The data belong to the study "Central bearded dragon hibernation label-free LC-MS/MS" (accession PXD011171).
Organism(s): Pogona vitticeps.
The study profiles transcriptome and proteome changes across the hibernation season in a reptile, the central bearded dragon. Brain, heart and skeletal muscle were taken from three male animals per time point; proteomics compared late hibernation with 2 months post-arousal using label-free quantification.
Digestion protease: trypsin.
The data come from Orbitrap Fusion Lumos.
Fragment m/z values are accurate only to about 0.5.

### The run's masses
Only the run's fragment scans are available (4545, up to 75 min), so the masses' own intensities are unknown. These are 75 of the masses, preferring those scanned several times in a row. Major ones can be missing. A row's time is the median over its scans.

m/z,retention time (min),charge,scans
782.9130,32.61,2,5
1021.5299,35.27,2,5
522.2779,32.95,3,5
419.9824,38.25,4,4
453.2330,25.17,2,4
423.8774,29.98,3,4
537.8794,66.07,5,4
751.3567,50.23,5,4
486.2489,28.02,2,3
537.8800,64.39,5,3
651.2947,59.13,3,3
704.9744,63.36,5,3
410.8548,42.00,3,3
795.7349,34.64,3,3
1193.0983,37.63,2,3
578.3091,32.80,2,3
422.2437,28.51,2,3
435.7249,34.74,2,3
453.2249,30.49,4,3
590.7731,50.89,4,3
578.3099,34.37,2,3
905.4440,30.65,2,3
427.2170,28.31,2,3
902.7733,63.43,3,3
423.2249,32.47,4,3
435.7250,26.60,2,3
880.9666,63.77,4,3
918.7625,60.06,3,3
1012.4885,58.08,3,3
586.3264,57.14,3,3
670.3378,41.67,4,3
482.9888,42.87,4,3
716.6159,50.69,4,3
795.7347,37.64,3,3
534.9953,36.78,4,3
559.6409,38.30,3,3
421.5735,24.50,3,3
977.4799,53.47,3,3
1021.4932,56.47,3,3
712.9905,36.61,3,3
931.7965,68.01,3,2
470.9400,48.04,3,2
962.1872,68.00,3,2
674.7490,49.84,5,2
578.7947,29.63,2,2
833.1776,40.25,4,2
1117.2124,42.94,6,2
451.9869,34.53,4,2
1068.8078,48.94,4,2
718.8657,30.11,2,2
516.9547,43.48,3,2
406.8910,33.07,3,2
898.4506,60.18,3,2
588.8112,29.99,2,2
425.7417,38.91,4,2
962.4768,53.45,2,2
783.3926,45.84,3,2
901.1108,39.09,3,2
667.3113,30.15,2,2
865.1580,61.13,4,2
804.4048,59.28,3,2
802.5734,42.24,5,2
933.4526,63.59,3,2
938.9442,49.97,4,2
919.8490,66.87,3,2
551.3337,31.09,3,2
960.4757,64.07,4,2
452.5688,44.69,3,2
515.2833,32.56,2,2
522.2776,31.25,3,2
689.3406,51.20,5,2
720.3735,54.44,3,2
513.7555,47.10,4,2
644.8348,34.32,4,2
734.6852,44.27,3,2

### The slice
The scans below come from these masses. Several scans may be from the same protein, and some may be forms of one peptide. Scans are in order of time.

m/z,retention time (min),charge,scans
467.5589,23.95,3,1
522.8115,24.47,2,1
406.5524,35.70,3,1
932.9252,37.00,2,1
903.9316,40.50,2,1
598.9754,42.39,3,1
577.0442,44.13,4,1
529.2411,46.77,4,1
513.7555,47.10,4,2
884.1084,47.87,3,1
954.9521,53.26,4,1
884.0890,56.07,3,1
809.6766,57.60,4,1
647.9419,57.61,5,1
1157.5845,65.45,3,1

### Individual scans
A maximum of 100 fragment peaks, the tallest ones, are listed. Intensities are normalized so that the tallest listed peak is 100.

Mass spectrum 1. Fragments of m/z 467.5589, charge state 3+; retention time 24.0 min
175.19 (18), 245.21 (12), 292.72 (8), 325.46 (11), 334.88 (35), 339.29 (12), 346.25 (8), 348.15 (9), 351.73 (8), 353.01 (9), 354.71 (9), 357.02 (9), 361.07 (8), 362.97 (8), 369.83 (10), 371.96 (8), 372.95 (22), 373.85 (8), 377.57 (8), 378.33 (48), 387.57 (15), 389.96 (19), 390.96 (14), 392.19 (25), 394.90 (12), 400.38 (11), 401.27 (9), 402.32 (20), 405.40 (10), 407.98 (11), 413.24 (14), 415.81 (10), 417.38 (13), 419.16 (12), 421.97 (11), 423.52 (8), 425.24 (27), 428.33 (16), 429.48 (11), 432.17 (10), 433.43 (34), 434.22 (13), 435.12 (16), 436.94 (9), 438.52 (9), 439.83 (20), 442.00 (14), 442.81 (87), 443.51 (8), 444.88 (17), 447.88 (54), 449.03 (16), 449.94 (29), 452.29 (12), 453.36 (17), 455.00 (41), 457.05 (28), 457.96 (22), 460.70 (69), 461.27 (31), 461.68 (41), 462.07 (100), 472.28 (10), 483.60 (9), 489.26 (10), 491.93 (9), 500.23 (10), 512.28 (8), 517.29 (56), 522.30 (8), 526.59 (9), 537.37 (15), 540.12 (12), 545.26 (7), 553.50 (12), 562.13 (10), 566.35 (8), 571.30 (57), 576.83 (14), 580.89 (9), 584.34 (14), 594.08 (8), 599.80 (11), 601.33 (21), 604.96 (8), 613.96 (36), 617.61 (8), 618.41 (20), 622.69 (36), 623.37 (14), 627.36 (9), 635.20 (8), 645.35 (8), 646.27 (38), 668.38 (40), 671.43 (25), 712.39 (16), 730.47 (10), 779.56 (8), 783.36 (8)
Peak identities: 175.19: y1, 489.26: y4, 618.41: y5, 378.33: y6++, 442.81: y7++, 594.08: y10++, 622.69: y11++, 402.32: b4, 517.29: b5, 646.27: b6, 783.36: b7, 392.19: b7++, 613.96: b11++, 447.88: b8-H2O++, 500.23: y8++ or b5-NH3
Top candidate: RGTSDEHEASRR (confidence 99%)
From: Multifunctional fusion protein (KATNAL1, A0A6J0T6T1)

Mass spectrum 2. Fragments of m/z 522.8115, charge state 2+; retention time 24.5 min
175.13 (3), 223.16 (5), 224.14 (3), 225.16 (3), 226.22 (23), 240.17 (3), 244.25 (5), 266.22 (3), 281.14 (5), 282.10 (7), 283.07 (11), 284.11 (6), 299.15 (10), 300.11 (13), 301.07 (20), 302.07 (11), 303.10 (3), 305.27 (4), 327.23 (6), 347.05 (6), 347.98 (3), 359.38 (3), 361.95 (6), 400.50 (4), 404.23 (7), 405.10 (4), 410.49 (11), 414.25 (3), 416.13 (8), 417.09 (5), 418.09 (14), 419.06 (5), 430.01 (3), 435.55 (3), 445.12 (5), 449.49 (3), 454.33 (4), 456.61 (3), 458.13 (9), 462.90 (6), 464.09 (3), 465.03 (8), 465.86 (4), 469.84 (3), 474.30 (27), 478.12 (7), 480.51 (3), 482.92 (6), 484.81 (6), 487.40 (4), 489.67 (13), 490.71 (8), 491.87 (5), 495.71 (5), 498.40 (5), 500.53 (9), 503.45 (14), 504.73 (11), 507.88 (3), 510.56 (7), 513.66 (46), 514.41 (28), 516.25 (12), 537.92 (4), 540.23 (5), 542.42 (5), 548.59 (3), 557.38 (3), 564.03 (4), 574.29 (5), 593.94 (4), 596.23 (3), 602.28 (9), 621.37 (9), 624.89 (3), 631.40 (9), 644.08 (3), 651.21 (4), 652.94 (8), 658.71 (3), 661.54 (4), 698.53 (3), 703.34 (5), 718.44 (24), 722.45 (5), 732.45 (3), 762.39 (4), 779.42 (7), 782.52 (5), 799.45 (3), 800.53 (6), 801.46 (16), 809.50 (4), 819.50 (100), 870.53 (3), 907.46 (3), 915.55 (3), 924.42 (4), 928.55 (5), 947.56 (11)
Peak identities: 175.13: y1, 404.23: y3, 503.45: y4, 631.40: y5, 718.44: y6, 819.50: y7, 410.49: y7++, 947.56: y8, 474.30: y8++, 226.22: b2, 327.23: b3, 414.25: b4, 542.42: b5, 870.53: b8, 801.46: y7-H2O, 299.15: a3, 513.66: precursor-H2O++
Top candidate: PKTSKVTQR (confidence 99%)
From: Transporter (SLC6A17, A0A6J0V526)

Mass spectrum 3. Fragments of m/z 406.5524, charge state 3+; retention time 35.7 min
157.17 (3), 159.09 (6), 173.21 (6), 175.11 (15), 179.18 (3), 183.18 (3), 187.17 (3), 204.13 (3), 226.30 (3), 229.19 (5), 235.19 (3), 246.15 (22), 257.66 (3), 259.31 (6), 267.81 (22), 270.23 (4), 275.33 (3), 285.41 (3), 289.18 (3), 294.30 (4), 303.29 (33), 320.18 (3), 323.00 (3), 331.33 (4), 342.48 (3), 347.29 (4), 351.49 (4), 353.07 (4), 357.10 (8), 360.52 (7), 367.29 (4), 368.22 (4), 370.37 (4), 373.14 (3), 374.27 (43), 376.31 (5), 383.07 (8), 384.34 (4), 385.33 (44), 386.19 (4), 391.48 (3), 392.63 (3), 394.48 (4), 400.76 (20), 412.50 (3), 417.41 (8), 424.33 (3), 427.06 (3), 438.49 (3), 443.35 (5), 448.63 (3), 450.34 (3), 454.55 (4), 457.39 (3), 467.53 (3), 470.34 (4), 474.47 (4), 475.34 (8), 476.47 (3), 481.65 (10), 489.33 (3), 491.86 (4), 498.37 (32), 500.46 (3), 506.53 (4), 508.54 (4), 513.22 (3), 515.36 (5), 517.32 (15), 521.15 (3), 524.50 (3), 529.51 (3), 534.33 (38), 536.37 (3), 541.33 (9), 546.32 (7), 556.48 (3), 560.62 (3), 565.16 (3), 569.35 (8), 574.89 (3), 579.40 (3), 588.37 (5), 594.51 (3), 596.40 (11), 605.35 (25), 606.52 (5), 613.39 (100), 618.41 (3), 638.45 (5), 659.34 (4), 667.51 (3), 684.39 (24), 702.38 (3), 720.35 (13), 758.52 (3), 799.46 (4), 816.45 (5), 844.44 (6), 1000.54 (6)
Peak identities: 175.11: y1, 246.15: y2, 374.27: y3, 534.33: y4, 267.81: y4++, 605.35: y5, 303.29: y5++, 720.35: y6, 417.41: y7++, 270.23: b2, 385.33: b3, 498.37: b4, 613.39: b5, 684.39: b6, 844.44: b7, 517.32: y4-NH3, 400.76: precursor-H2O+++, 386.19: b3 M+1, 606.52: y5 M+1
Top candidate: RLDLDAC[Carbamidomethyl]KAR (confidence 99%)
From: Endophilin-B2 (SH3GLB2, A0ABM5F774)

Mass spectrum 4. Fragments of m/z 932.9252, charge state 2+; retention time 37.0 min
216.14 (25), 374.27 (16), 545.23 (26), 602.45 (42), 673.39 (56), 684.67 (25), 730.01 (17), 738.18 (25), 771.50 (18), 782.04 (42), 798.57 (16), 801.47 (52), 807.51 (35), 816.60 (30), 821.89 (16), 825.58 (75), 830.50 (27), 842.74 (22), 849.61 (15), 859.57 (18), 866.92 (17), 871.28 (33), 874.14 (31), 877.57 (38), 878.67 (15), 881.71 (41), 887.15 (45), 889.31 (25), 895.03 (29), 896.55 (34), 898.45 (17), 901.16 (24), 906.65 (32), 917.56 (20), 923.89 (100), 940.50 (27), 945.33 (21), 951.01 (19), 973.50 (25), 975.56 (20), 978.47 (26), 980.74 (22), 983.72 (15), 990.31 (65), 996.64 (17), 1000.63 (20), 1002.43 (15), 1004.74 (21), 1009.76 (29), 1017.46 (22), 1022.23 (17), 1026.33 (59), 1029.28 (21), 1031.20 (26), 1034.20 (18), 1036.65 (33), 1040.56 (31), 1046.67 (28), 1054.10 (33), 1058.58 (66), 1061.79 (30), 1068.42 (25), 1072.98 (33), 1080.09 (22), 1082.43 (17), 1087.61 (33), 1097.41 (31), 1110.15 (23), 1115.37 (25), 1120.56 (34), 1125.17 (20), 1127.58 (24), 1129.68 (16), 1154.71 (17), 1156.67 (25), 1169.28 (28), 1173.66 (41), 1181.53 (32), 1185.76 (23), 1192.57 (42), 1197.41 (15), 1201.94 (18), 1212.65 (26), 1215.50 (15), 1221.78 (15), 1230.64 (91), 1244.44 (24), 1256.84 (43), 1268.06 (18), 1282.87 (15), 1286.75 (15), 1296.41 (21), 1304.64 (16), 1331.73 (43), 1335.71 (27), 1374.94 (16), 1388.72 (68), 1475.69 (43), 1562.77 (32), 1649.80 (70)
Peak identities: 545.23: y4, 602.45: y5, 673.39: y6, 801.47: y7, 1058.58: y9, 1173.66: y10, 1230.64: y11, 1331.73: y12, 1388.72: y13, 1475.69: y14, 1562.77: y15, 782.04: y15++, 1649.80: y16, 825.58: y16++, 216.14: b2, 807.51: b9, 1192.57: b12, 1212.65: y11-H2O, 923.89: precursor-H2O++
Top candidate: SQSSSGTGDEKQAGPWSR (confidence 99%)
From: 26S proteasome non-ATPase regulatory subunit 2 (PSMD2, A0ABM5G406)

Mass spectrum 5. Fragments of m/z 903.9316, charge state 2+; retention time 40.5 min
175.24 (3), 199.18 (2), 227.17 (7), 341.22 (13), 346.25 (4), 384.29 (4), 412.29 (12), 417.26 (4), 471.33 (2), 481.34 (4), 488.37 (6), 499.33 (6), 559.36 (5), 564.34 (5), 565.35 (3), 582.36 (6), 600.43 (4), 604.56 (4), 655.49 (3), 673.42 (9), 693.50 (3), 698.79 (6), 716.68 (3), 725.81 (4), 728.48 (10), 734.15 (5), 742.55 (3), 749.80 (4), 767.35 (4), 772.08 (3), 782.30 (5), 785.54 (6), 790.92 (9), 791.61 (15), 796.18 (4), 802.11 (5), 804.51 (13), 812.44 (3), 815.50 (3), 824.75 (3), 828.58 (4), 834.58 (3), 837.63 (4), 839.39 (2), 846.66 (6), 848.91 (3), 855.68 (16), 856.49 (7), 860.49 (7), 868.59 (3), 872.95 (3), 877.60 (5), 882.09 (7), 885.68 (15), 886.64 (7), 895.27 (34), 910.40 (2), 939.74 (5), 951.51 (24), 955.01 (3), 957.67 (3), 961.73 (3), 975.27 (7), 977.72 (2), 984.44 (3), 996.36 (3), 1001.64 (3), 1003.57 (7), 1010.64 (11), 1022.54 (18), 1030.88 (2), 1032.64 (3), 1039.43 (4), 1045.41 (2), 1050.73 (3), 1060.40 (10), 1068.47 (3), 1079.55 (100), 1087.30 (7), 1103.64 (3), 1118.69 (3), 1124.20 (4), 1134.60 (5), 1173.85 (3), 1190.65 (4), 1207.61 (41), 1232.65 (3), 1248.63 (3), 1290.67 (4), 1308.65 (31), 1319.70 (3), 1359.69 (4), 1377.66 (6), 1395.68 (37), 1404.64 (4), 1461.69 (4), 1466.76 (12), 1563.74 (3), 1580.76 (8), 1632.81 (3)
Peak identities: 175.24: y1, 346.25: y3, 417.26: y4, 488.37: y5, 559.36: y6, 673.42: y7, 804.51: y8, 951.51: y9, 1022.54: y10, 1079.55: y11, 1207.61: y12, 1308.65: y13, 1395.68: y14, 1466.76: y15, 1580.76: y16, 790.92: y16++, 855.68: y17++, 227.17: b2, 341.22: b3, 412.29: b4, 499.33: b5, 600.43: b6, 728.48: b7, 785.54: b8, 856.49: b9, 1003.57: b10, 1134.60: b11, 1248.63: b12, 1319.70: b13, 1461.69: b15, 1632.81: b17, 1190.65: y12-NH3, 1290.67: y13-H2O, 1377.66: y14-H2O, 481.34: b5-H2O, 582.36: b6-H2O, 767.35: b8-H2O, 839.39: b9-NH3, 199.18: a2, 384.29: a4, 895.27: precursor-H2O++
Top candidate: PENASTKGAFMNAAAGNR (confidence 99%)
From: T-complex protein 1 subunit delta (CCT4, A0A6J0TJ35)

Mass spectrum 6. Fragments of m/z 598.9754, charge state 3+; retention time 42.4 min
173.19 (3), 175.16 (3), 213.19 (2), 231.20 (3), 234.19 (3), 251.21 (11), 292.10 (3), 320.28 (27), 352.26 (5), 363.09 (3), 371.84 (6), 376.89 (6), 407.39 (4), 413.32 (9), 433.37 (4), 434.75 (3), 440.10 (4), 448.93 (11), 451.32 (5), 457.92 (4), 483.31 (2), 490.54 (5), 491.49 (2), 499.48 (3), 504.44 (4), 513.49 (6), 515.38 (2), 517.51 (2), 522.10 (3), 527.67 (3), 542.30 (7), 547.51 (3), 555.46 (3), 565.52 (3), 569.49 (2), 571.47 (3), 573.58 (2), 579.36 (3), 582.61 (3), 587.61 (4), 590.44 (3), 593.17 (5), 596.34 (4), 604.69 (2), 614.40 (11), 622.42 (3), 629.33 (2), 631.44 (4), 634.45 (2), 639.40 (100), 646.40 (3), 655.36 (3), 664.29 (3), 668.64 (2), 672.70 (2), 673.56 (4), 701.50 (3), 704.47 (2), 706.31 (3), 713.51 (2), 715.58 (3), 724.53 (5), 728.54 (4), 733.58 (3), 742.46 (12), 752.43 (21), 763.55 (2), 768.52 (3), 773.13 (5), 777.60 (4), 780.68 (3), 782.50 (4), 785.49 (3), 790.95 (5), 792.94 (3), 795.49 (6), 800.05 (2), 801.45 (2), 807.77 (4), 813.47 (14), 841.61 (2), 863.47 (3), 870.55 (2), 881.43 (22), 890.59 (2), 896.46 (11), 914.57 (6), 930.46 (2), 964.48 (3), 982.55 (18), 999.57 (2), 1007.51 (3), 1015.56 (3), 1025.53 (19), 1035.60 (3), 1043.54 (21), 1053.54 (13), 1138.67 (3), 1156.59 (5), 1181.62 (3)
Peak identities: 175.16: y1, 413.32: y3, 542.30: y4, 639.40: y5, 320.28: y5++, 752.43: y6, 881.43: y7, 982.55: y8, 1053.54: y9, 1181.62: y10, 251.21: b2, 352.26: b3, 451.32: b4, 614.40: b5, 813.47: b7, 914.57: b8, 1043.54: b9, 1156.59: b10, 596.34: b5-H2O, 896.46: b8-H2O, 1025.53: b9-H2O, 448.93: b8-H2O++ or y11+++, 742.46: b6 or b13++
Top candidate: LHTVYQATELPETHR (confidence 99%)
From: short-chain acyl-CoA dehydrogenase (ACADS, A0ABM5F260)

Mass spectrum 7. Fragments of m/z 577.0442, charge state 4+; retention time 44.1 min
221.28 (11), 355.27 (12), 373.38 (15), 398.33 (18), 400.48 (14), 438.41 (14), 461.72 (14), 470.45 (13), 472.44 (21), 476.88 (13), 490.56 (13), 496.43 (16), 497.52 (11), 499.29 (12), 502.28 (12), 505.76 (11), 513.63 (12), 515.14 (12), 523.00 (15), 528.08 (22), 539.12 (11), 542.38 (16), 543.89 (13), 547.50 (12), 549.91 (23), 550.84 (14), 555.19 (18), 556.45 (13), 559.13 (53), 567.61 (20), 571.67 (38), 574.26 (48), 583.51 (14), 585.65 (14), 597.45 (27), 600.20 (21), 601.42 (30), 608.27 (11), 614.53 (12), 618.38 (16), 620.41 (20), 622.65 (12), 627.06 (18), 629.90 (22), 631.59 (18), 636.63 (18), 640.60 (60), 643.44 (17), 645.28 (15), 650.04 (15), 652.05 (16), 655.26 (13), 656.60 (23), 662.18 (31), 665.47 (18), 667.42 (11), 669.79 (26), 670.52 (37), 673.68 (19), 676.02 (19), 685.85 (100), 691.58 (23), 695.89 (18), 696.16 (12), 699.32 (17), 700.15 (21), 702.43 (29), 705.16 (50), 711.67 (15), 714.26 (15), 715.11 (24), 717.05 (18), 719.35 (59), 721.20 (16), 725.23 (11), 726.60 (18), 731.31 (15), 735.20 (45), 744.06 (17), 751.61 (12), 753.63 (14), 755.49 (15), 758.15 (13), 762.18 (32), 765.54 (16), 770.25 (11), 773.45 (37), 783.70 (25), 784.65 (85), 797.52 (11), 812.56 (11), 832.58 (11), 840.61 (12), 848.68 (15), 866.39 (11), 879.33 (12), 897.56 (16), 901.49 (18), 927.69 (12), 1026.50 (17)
Peak identities: 373.38: y3, 472.44: y4, 601.42: y5, 702.43: y6, 773.45: y7, 901.49: y8, 559.13: y10++, 640.60: y11++, 705.16: y12++, 762.18: y13++, 812.56: y14++, 398.33: b3, 897.56: b8, 1026.50: b9
Top candidate: LFHVQGTNEYNTKATEVTPR (confidence 99%)
From: Villin-1 (VIL1, A0A6J0THE4)

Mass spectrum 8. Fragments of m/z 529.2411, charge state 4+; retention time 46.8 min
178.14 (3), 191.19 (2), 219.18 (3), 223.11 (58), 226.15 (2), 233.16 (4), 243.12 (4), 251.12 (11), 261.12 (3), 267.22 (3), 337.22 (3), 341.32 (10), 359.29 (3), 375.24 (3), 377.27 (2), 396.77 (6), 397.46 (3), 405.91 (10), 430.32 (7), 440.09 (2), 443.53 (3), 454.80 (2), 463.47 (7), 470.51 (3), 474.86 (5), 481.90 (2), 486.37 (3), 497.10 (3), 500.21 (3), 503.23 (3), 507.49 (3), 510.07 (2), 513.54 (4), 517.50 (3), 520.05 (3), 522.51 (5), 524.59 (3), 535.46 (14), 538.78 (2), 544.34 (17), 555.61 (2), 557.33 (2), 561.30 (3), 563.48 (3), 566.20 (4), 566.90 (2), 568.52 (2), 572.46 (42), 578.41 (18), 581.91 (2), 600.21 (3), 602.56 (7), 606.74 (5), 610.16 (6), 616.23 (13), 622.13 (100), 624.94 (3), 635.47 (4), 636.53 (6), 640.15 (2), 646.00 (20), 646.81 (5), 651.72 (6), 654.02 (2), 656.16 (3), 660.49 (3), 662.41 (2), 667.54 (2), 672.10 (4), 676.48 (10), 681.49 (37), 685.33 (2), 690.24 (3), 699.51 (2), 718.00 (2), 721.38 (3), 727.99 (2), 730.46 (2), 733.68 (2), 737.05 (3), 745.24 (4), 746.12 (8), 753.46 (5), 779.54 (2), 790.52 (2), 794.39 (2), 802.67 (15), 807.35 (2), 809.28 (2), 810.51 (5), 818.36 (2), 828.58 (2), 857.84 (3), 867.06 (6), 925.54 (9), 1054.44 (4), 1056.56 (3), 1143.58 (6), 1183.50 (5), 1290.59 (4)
Peak identities: 359.29: y3, 430.32: y4, 544.34: y5, 810.51: y7, 405.91: y7++, 925.54: y8, 1056.56: y9, 1143.58: y10, 572.46: y10++, 1290.59: y11, 646.00: y11++, 802.67: y14++, 535.46: y14+++, 867.06: y15++, 578.41: y15+++, 622.13: y16+++, 676.48: y17+++, 251.12: b2, 753.46: b6, 233.16: b2-H2O, 807.35: b7-NH3, 223.11: a2, 341.32: y3-H2O or y6++, 681.49: y6 or y12++
Top candidate: SYMENKAFSMDEHNAALR (confidence 99%)
From: G-protein coupled receptor family C group 5 member B isoform X1 (GPRC5B, A0ABM5EZ47)

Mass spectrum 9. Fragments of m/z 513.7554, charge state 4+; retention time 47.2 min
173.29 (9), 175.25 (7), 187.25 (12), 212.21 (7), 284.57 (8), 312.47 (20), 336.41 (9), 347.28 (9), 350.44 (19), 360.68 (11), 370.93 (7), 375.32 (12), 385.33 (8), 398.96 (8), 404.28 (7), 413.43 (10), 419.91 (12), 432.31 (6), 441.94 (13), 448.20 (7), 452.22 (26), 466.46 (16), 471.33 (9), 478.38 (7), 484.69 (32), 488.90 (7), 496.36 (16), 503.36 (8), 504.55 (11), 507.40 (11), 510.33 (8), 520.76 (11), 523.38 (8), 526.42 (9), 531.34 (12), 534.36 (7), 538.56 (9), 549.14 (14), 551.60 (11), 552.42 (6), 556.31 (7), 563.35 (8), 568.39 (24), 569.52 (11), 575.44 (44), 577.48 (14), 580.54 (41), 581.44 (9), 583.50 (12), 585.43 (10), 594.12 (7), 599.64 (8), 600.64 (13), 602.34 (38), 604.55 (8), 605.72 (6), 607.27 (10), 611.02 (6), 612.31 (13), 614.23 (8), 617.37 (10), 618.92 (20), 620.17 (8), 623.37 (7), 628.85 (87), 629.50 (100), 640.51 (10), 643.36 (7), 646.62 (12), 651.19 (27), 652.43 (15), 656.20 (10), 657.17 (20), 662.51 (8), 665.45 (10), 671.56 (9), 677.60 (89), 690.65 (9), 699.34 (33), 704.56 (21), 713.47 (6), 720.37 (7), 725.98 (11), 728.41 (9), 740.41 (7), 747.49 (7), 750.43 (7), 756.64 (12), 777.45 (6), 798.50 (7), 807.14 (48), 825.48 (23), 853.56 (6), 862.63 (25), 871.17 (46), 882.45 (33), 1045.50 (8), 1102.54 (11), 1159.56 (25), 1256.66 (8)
Peak identities: 175.25: y1, 728.41: y5, 825.48: y6, 413.43: y6++, 882.45: y7, 441.94: y7++, 1045.50: y8, 523.38: y8++, 1102.54: y9, 1159.56: y10, 580.54: y10++, 1256.66: y11, 628.85: y11++, 419.91: y11+++, 677.60: y12++, 452.22: y12+++, 725.98: y13++, 484.69: y13+++, 471.33: b4, 602.34: b5, 699.34: b6, 350.44: b6++, 398.96: b7++, 504.55: b10++, 614.23: b12++, 448.20: y3-H2O, 563.35: y4-H2O
Top candidate: VKQDMPPPGGYGPFDYKR (confidence 99%)
From: NADH dehydrogenase [ubiquinone] 1 alpha subcomplex subunit 13 (NDUFA13, A0A6J0VGU9)

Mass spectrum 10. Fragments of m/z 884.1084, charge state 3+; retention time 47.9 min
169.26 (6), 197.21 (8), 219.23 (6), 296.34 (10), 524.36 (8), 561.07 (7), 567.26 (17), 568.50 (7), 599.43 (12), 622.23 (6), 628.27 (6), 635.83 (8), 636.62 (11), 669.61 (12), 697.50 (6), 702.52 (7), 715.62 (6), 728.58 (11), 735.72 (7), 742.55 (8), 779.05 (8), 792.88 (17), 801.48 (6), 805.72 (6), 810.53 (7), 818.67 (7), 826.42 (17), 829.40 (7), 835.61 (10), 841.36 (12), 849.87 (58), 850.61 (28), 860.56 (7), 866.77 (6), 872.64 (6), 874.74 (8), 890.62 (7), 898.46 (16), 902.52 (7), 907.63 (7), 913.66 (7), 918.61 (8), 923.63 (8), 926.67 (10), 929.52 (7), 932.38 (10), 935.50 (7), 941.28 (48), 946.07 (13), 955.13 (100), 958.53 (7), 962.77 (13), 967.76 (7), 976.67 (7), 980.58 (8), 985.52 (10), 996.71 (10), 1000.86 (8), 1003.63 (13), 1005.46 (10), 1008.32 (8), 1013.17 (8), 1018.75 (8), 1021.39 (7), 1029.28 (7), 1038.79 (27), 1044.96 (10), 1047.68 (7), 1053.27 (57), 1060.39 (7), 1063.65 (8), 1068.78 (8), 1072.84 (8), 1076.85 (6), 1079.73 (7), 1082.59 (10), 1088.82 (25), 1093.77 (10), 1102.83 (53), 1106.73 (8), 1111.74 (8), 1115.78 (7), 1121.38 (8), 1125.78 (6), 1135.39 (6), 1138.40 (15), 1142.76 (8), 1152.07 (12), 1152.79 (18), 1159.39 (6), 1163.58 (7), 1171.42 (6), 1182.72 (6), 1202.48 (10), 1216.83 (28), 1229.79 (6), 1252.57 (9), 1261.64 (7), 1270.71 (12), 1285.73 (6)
Peak identities: 219.23: y2, 742.55: y7, 1261.64: y24++, 697.50: b6, 1270.71: b12, 635.83: b12++, 728.58: b14++, 792.88: b15++, 849.87: b16++, 567.26: b16+++, 898.46: b17++, 599.43: b17+++, 955.13: b18++, 1003.63: b19++, 669.61: b19+++, 1053.27: b20++, 1102.83: b21++, 1152.07: b22++, 1216.83: b23++, 946.07: b18-H2O++, 1093.77: b21-H2O++
Top candidate: KRPADEARGSSDGQENPLPVVVEAE (confidence 99%)
From: Cytochrome b-245 light chain (CYBA, A0A6J0TCW3)

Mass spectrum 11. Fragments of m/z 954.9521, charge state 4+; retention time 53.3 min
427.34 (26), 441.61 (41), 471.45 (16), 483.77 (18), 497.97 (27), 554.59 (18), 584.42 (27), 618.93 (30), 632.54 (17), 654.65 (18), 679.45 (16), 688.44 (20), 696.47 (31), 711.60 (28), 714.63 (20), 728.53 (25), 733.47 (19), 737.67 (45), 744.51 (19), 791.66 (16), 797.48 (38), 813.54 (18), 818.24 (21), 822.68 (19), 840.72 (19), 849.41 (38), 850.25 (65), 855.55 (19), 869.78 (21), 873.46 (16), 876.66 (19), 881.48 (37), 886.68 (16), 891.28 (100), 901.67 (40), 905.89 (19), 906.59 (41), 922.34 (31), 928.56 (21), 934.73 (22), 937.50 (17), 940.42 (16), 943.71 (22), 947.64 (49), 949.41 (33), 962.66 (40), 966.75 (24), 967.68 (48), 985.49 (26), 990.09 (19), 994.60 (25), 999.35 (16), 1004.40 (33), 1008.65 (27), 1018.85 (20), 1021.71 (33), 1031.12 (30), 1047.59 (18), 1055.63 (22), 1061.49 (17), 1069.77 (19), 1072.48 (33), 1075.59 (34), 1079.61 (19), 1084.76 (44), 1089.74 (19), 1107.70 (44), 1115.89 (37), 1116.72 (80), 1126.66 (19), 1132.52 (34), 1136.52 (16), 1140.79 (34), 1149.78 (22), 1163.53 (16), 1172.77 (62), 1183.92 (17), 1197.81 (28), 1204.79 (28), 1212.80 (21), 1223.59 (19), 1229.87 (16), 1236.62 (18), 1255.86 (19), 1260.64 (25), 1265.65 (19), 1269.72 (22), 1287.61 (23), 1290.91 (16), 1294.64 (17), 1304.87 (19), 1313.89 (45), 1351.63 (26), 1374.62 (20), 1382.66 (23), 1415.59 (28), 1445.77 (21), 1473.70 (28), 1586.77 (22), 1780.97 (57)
Peak identities: 696.47: y6, 797.48: y7, 928.56: y8, 985.49: y9, 1072.48: y10, 1287.61: y12, 1415.59: y14, 901.67: y18++, 1031.12: y20++, 1115.89: y22++, 1172.77: y23++, 947.64: b8, 1075.59: b9, 1132.52: b10, 1260.64: b11, 1374.62: b12, 1473.70: b13, 737.67: b13++, 1586.77: b14, 822.68: b15++, 1008.65: b18++, 1265.65: b24++, 1047.59: y30+++ or a9
Top candidate: GFSEEQLRQGQNVIGLQMGSNKGASQSGMTGYGM[Oxidation]PR (confidence 95%)
From: Transgelin (TAGLN3, A0A6J0V565)

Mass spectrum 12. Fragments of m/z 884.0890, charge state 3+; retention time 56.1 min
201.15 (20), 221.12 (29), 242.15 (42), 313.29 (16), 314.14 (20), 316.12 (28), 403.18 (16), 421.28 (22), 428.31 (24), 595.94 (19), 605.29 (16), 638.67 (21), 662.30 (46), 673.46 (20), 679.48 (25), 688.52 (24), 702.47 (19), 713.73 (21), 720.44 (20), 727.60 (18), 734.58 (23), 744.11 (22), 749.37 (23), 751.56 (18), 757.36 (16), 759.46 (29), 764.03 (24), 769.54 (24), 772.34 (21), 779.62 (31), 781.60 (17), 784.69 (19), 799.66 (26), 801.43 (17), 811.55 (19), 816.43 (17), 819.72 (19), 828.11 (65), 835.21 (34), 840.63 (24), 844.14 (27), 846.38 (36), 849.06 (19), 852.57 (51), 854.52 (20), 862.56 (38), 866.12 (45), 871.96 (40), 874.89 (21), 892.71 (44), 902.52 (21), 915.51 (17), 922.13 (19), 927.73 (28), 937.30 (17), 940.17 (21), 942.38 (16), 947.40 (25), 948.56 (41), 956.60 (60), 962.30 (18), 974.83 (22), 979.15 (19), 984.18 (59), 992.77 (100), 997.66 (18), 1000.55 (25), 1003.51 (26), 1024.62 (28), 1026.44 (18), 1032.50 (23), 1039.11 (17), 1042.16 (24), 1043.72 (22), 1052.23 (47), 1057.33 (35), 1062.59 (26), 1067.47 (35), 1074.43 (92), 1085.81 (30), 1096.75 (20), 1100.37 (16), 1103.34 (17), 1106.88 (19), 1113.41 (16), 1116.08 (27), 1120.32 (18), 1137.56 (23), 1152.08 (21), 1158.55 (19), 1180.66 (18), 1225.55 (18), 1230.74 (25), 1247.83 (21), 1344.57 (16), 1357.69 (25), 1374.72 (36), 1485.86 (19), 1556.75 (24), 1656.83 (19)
Peak identities: 221.12: y2, 421.28: y4, 854.52: y15++, 242.15: b2, 313.29: b3, 428.31: b4, 759.46: b7, 846.38: b8, 1374.72: b12, 1656.83: b15, 892.71: b16++, 992.77: b18++, 403.18: y4-H2O, 915.51: a9
Top candidate: LQADPSFSPQRFPNAQQAFVAEDS (confidence 99%)
From: BCL2-associated athanogene 6 (BAG6, A0ABM5FIA6)

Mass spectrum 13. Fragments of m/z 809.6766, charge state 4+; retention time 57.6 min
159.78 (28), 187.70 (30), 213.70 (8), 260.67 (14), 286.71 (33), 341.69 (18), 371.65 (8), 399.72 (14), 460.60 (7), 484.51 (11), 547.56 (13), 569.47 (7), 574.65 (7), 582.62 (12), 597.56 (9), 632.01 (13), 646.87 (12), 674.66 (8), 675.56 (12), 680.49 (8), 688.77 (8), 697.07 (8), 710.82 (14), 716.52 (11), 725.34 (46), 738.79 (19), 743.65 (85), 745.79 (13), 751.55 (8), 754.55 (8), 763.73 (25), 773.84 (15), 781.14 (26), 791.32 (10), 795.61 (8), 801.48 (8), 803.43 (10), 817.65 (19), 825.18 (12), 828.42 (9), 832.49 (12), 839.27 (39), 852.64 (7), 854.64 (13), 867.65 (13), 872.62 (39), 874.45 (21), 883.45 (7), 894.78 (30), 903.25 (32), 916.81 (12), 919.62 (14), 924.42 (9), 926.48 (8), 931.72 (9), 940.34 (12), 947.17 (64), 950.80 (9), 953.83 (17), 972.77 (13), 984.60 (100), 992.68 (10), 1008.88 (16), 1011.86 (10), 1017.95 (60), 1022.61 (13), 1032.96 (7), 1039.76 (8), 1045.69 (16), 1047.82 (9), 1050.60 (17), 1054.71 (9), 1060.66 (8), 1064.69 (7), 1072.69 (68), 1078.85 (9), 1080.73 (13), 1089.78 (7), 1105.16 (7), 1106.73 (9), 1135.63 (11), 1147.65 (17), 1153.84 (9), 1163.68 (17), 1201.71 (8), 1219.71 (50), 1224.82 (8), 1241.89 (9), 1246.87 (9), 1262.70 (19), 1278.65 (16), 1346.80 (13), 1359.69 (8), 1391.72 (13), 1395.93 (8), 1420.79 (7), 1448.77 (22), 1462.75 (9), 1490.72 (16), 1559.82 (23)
Peak identities: 547.56: y5, 743.65: y7, 872.62: y8, 1072.69: y10, 1219.71: y11, 674.66: y12++, 1462.75: y13, 1559.82: y14, 894.78: y16++, 972.77: y18++, 1078.85: y20++, 1241.89: y23++, 828.42: y23+++, 903.25: y25+++, 984.60: y27+++, 1050.60: y29+++, 754.55: b7, 867.65: b8, 924.42: b9, 1080.73: b10, 646.87: b12++, 675.56: b13++, 1448.77: b14, 725.34: b14++, 773.84: b15++, 839.27: b16++, 926.48: b26+++, 1054.71: y10-H2O, 1201.71: y11-H2O, 1420.79: a14
Top candidate: SVVLMSHLGRPDGVPMPDKFSLEPVSAELK (confidence 99%)
From: Phosphoglycerate kinase (PGK1, A0A6J0SUG5)

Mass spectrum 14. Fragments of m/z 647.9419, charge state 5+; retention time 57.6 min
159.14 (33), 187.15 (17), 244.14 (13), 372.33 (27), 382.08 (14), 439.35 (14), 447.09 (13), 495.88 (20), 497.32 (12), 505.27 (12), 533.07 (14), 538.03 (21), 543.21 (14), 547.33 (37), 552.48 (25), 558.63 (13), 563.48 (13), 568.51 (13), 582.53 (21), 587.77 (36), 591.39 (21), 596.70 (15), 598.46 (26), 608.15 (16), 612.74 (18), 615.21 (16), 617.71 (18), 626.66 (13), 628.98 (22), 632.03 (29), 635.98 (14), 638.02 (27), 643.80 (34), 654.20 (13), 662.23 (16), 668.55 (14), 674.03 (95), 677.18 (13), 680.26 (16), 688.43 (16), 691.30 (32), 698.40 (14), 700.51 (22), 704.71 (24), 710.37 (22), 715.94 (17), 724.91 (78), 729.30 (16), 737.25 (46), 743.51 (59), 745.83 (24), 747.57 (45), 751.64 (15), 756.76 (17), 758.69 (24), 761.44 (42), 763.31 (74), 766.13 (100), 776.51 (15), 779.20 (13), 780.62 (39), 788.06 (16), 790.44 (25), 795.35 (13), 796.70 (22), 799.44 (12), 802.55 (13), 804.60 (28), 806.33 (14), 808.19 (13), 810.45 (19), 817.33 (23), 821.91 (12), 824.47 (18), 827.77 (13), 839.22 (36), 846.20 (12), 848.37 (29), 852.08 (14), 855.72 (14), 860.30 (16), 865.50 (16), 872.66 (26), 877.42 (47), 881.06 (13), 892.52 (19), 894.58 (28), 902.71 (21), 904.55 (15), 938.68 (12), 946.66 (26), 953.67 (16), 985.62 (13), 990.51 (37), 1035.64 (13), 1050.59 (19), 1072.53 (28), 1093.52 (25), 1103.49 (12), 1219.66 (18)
Same neutral mass as scan 13, at another charge and at about the same time. Shared peaks include that scan's b14++, b16++, y5, y7, y8, y10, y11 and y16++.
Peak identities: 547.33: y5, 743.51: y7, 872.66: y8, 985.62: y9, 1072.53: y10, 1219.66: y11, 780.62: y14++, 846.20: y15++, 894.58: y16++, 187.15: b2, 724.91: b14++, 839.22: b16++, 159.14: a2
Top candidate: SVVLMSHLGRPDGVPMPDKFSLEPVSAELK (confidence 99%)
From: Phosphoglycerate kinase (PGK1, A0A6J0SUG5)

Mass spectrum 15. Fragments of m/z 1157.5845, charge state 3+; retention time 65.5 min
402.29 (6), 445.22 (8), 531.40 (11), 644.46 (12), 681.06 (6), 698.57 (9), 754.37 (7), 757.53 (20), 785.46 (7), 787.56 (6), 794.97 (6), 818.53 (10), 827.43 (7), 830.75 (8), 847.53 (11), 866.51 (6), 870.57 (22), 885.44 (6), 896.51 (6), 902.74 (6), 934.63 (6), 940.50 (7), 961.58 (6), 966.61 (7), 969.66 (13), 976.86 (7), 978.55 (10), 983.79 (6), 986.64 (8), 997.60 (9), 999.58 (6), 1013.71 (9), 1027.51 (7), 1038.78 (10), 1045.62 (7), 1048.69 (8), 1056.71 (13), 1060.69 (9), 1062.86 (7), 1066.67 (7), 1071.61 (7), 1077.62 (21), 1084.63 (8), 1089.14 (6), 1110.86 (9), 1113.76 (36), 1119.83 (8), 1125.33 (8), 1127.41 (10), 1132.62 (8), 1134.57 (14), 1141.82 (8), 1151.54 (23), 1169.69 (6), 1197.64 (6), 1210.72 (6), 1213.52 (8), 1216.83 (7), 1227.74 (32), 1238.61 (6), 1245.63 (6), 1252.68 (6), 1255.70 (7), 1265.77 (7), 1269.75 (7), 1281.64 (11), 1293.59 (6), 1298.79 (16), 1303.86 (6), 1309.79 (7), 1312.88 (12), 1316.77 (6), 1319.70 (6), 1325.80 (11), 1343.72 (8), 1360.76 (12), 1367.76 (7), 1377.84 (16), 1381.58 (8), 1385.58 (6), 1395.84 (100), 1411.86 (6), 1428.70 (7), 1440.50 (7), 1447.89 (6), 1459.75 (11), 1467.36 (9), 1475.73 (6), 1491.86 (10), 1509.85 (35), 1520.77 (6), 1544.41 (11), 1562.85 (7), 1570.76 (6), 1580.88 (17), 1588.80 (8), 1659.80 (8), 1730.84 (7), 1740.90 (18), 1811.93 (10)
Peak identities: 402.29: y3, 531.40: y4, 644.46: y5, 757.53: y6, 870.57: y7, 969.66: y8, 1056.71: y9, 1113.76: y10, 1227.74: y11, 1298.79: y12, 1395.84: y13, 698.57: y13++, 1509.85: y14, 1580.88: y15, 1740.90: y16, 1811.93: y17, 1197.64: y23++, 818.53: b7, 978.55: b8, 1077.62: b9, 1134.57: b10, 1360.76: b12, 681.06: b12++, 1459.75: b13, 1588.80: b14, 794.97: b14++, 1659.80: b15, 1730.84: b16, 1038.78: b19++, 1210.72: y11-NH3, 1377.84: y13-H2O, 1491.86: y14-H2O, 1562.85: y15-H2O, 445.22: b4-H2O, 961.58: b8-NH3, 1343.72: b12-NH3, 1570.76: b14-H2O, 997.60: y19-H2O++ or y28-H2O+++
Top candidate: DVTFLKNC[Carbamidomethyl]VGPEVEAAC[Carbamidomethyl]ANPANGSVILLENLR (confidence 99%)
From: Phosphoglycerate kinase (PGK1, A0A6J0SUG5)

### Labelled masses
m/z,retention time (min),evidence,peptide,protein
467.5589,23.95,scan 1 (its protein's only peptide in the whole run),RGTSDEHEASRR,KATNAL1 (rests on one peptide)
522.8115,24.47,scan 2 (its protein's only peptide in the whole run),PKTSKVTQR,SLC6A17 (rests on one peptide)
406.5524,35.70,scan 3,RLDLDAC[Carbamidomethyl]KAR,SH3GLB2
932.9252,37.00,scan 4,SQSSSGTGDEKQAGPWSR,PSMD2
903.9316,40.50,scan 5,PENASTKGAFMNAAAGNR,CCT4
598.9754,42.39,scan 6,LHTVYQATELPETHR,ACADS
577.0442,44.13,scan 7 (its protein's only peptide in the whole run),LFHVQGTNEYNTKATEVTPR,VIL1 (rests on one peptide)
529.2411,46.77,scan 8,SYMENKAFSMDEHNAALR,GPRC5B
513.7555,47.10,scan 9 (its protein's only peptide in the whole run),VKQDMPPPGGYGPFDYKR,NDUFA13 (rests on one peptide)
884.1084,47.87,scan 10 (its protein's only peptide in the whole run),KRPADEARGSSDGQENPLPVVVEAE,CYBA (rests on one peptide)
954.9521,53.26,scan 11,GFSEEQLRQGQNVIGLQMGSNKGASQSGMTGYGM[Oxidation]PR,TAGLN3
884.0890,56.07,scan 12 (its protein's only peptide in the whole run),LQADPSFSPQRFPNAQQAFVAEDS,BAG6 (rests on one peptide)
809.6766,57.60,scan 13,SVVLMSHLGRPDGVPMPDKFSLEPVSAELK,PGK1
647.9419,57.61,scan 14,SVVLMSHLGRPDGVPMPDKFSLEPVSAELK,PGK1
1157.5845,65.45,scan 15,DVTFLKNC[Carbamidomethyl]VGPEVEAAC[Carbamidomethyl]ANPANGSVILLENLR,PGK1

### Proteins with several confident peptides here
- Scans 13, 14 and 15: 2 peptides of Phosphoglycerate kinase (PGK1, A0A6J0SUG5). These scans cover residues 57-86 and 92-123 of its 417 residues.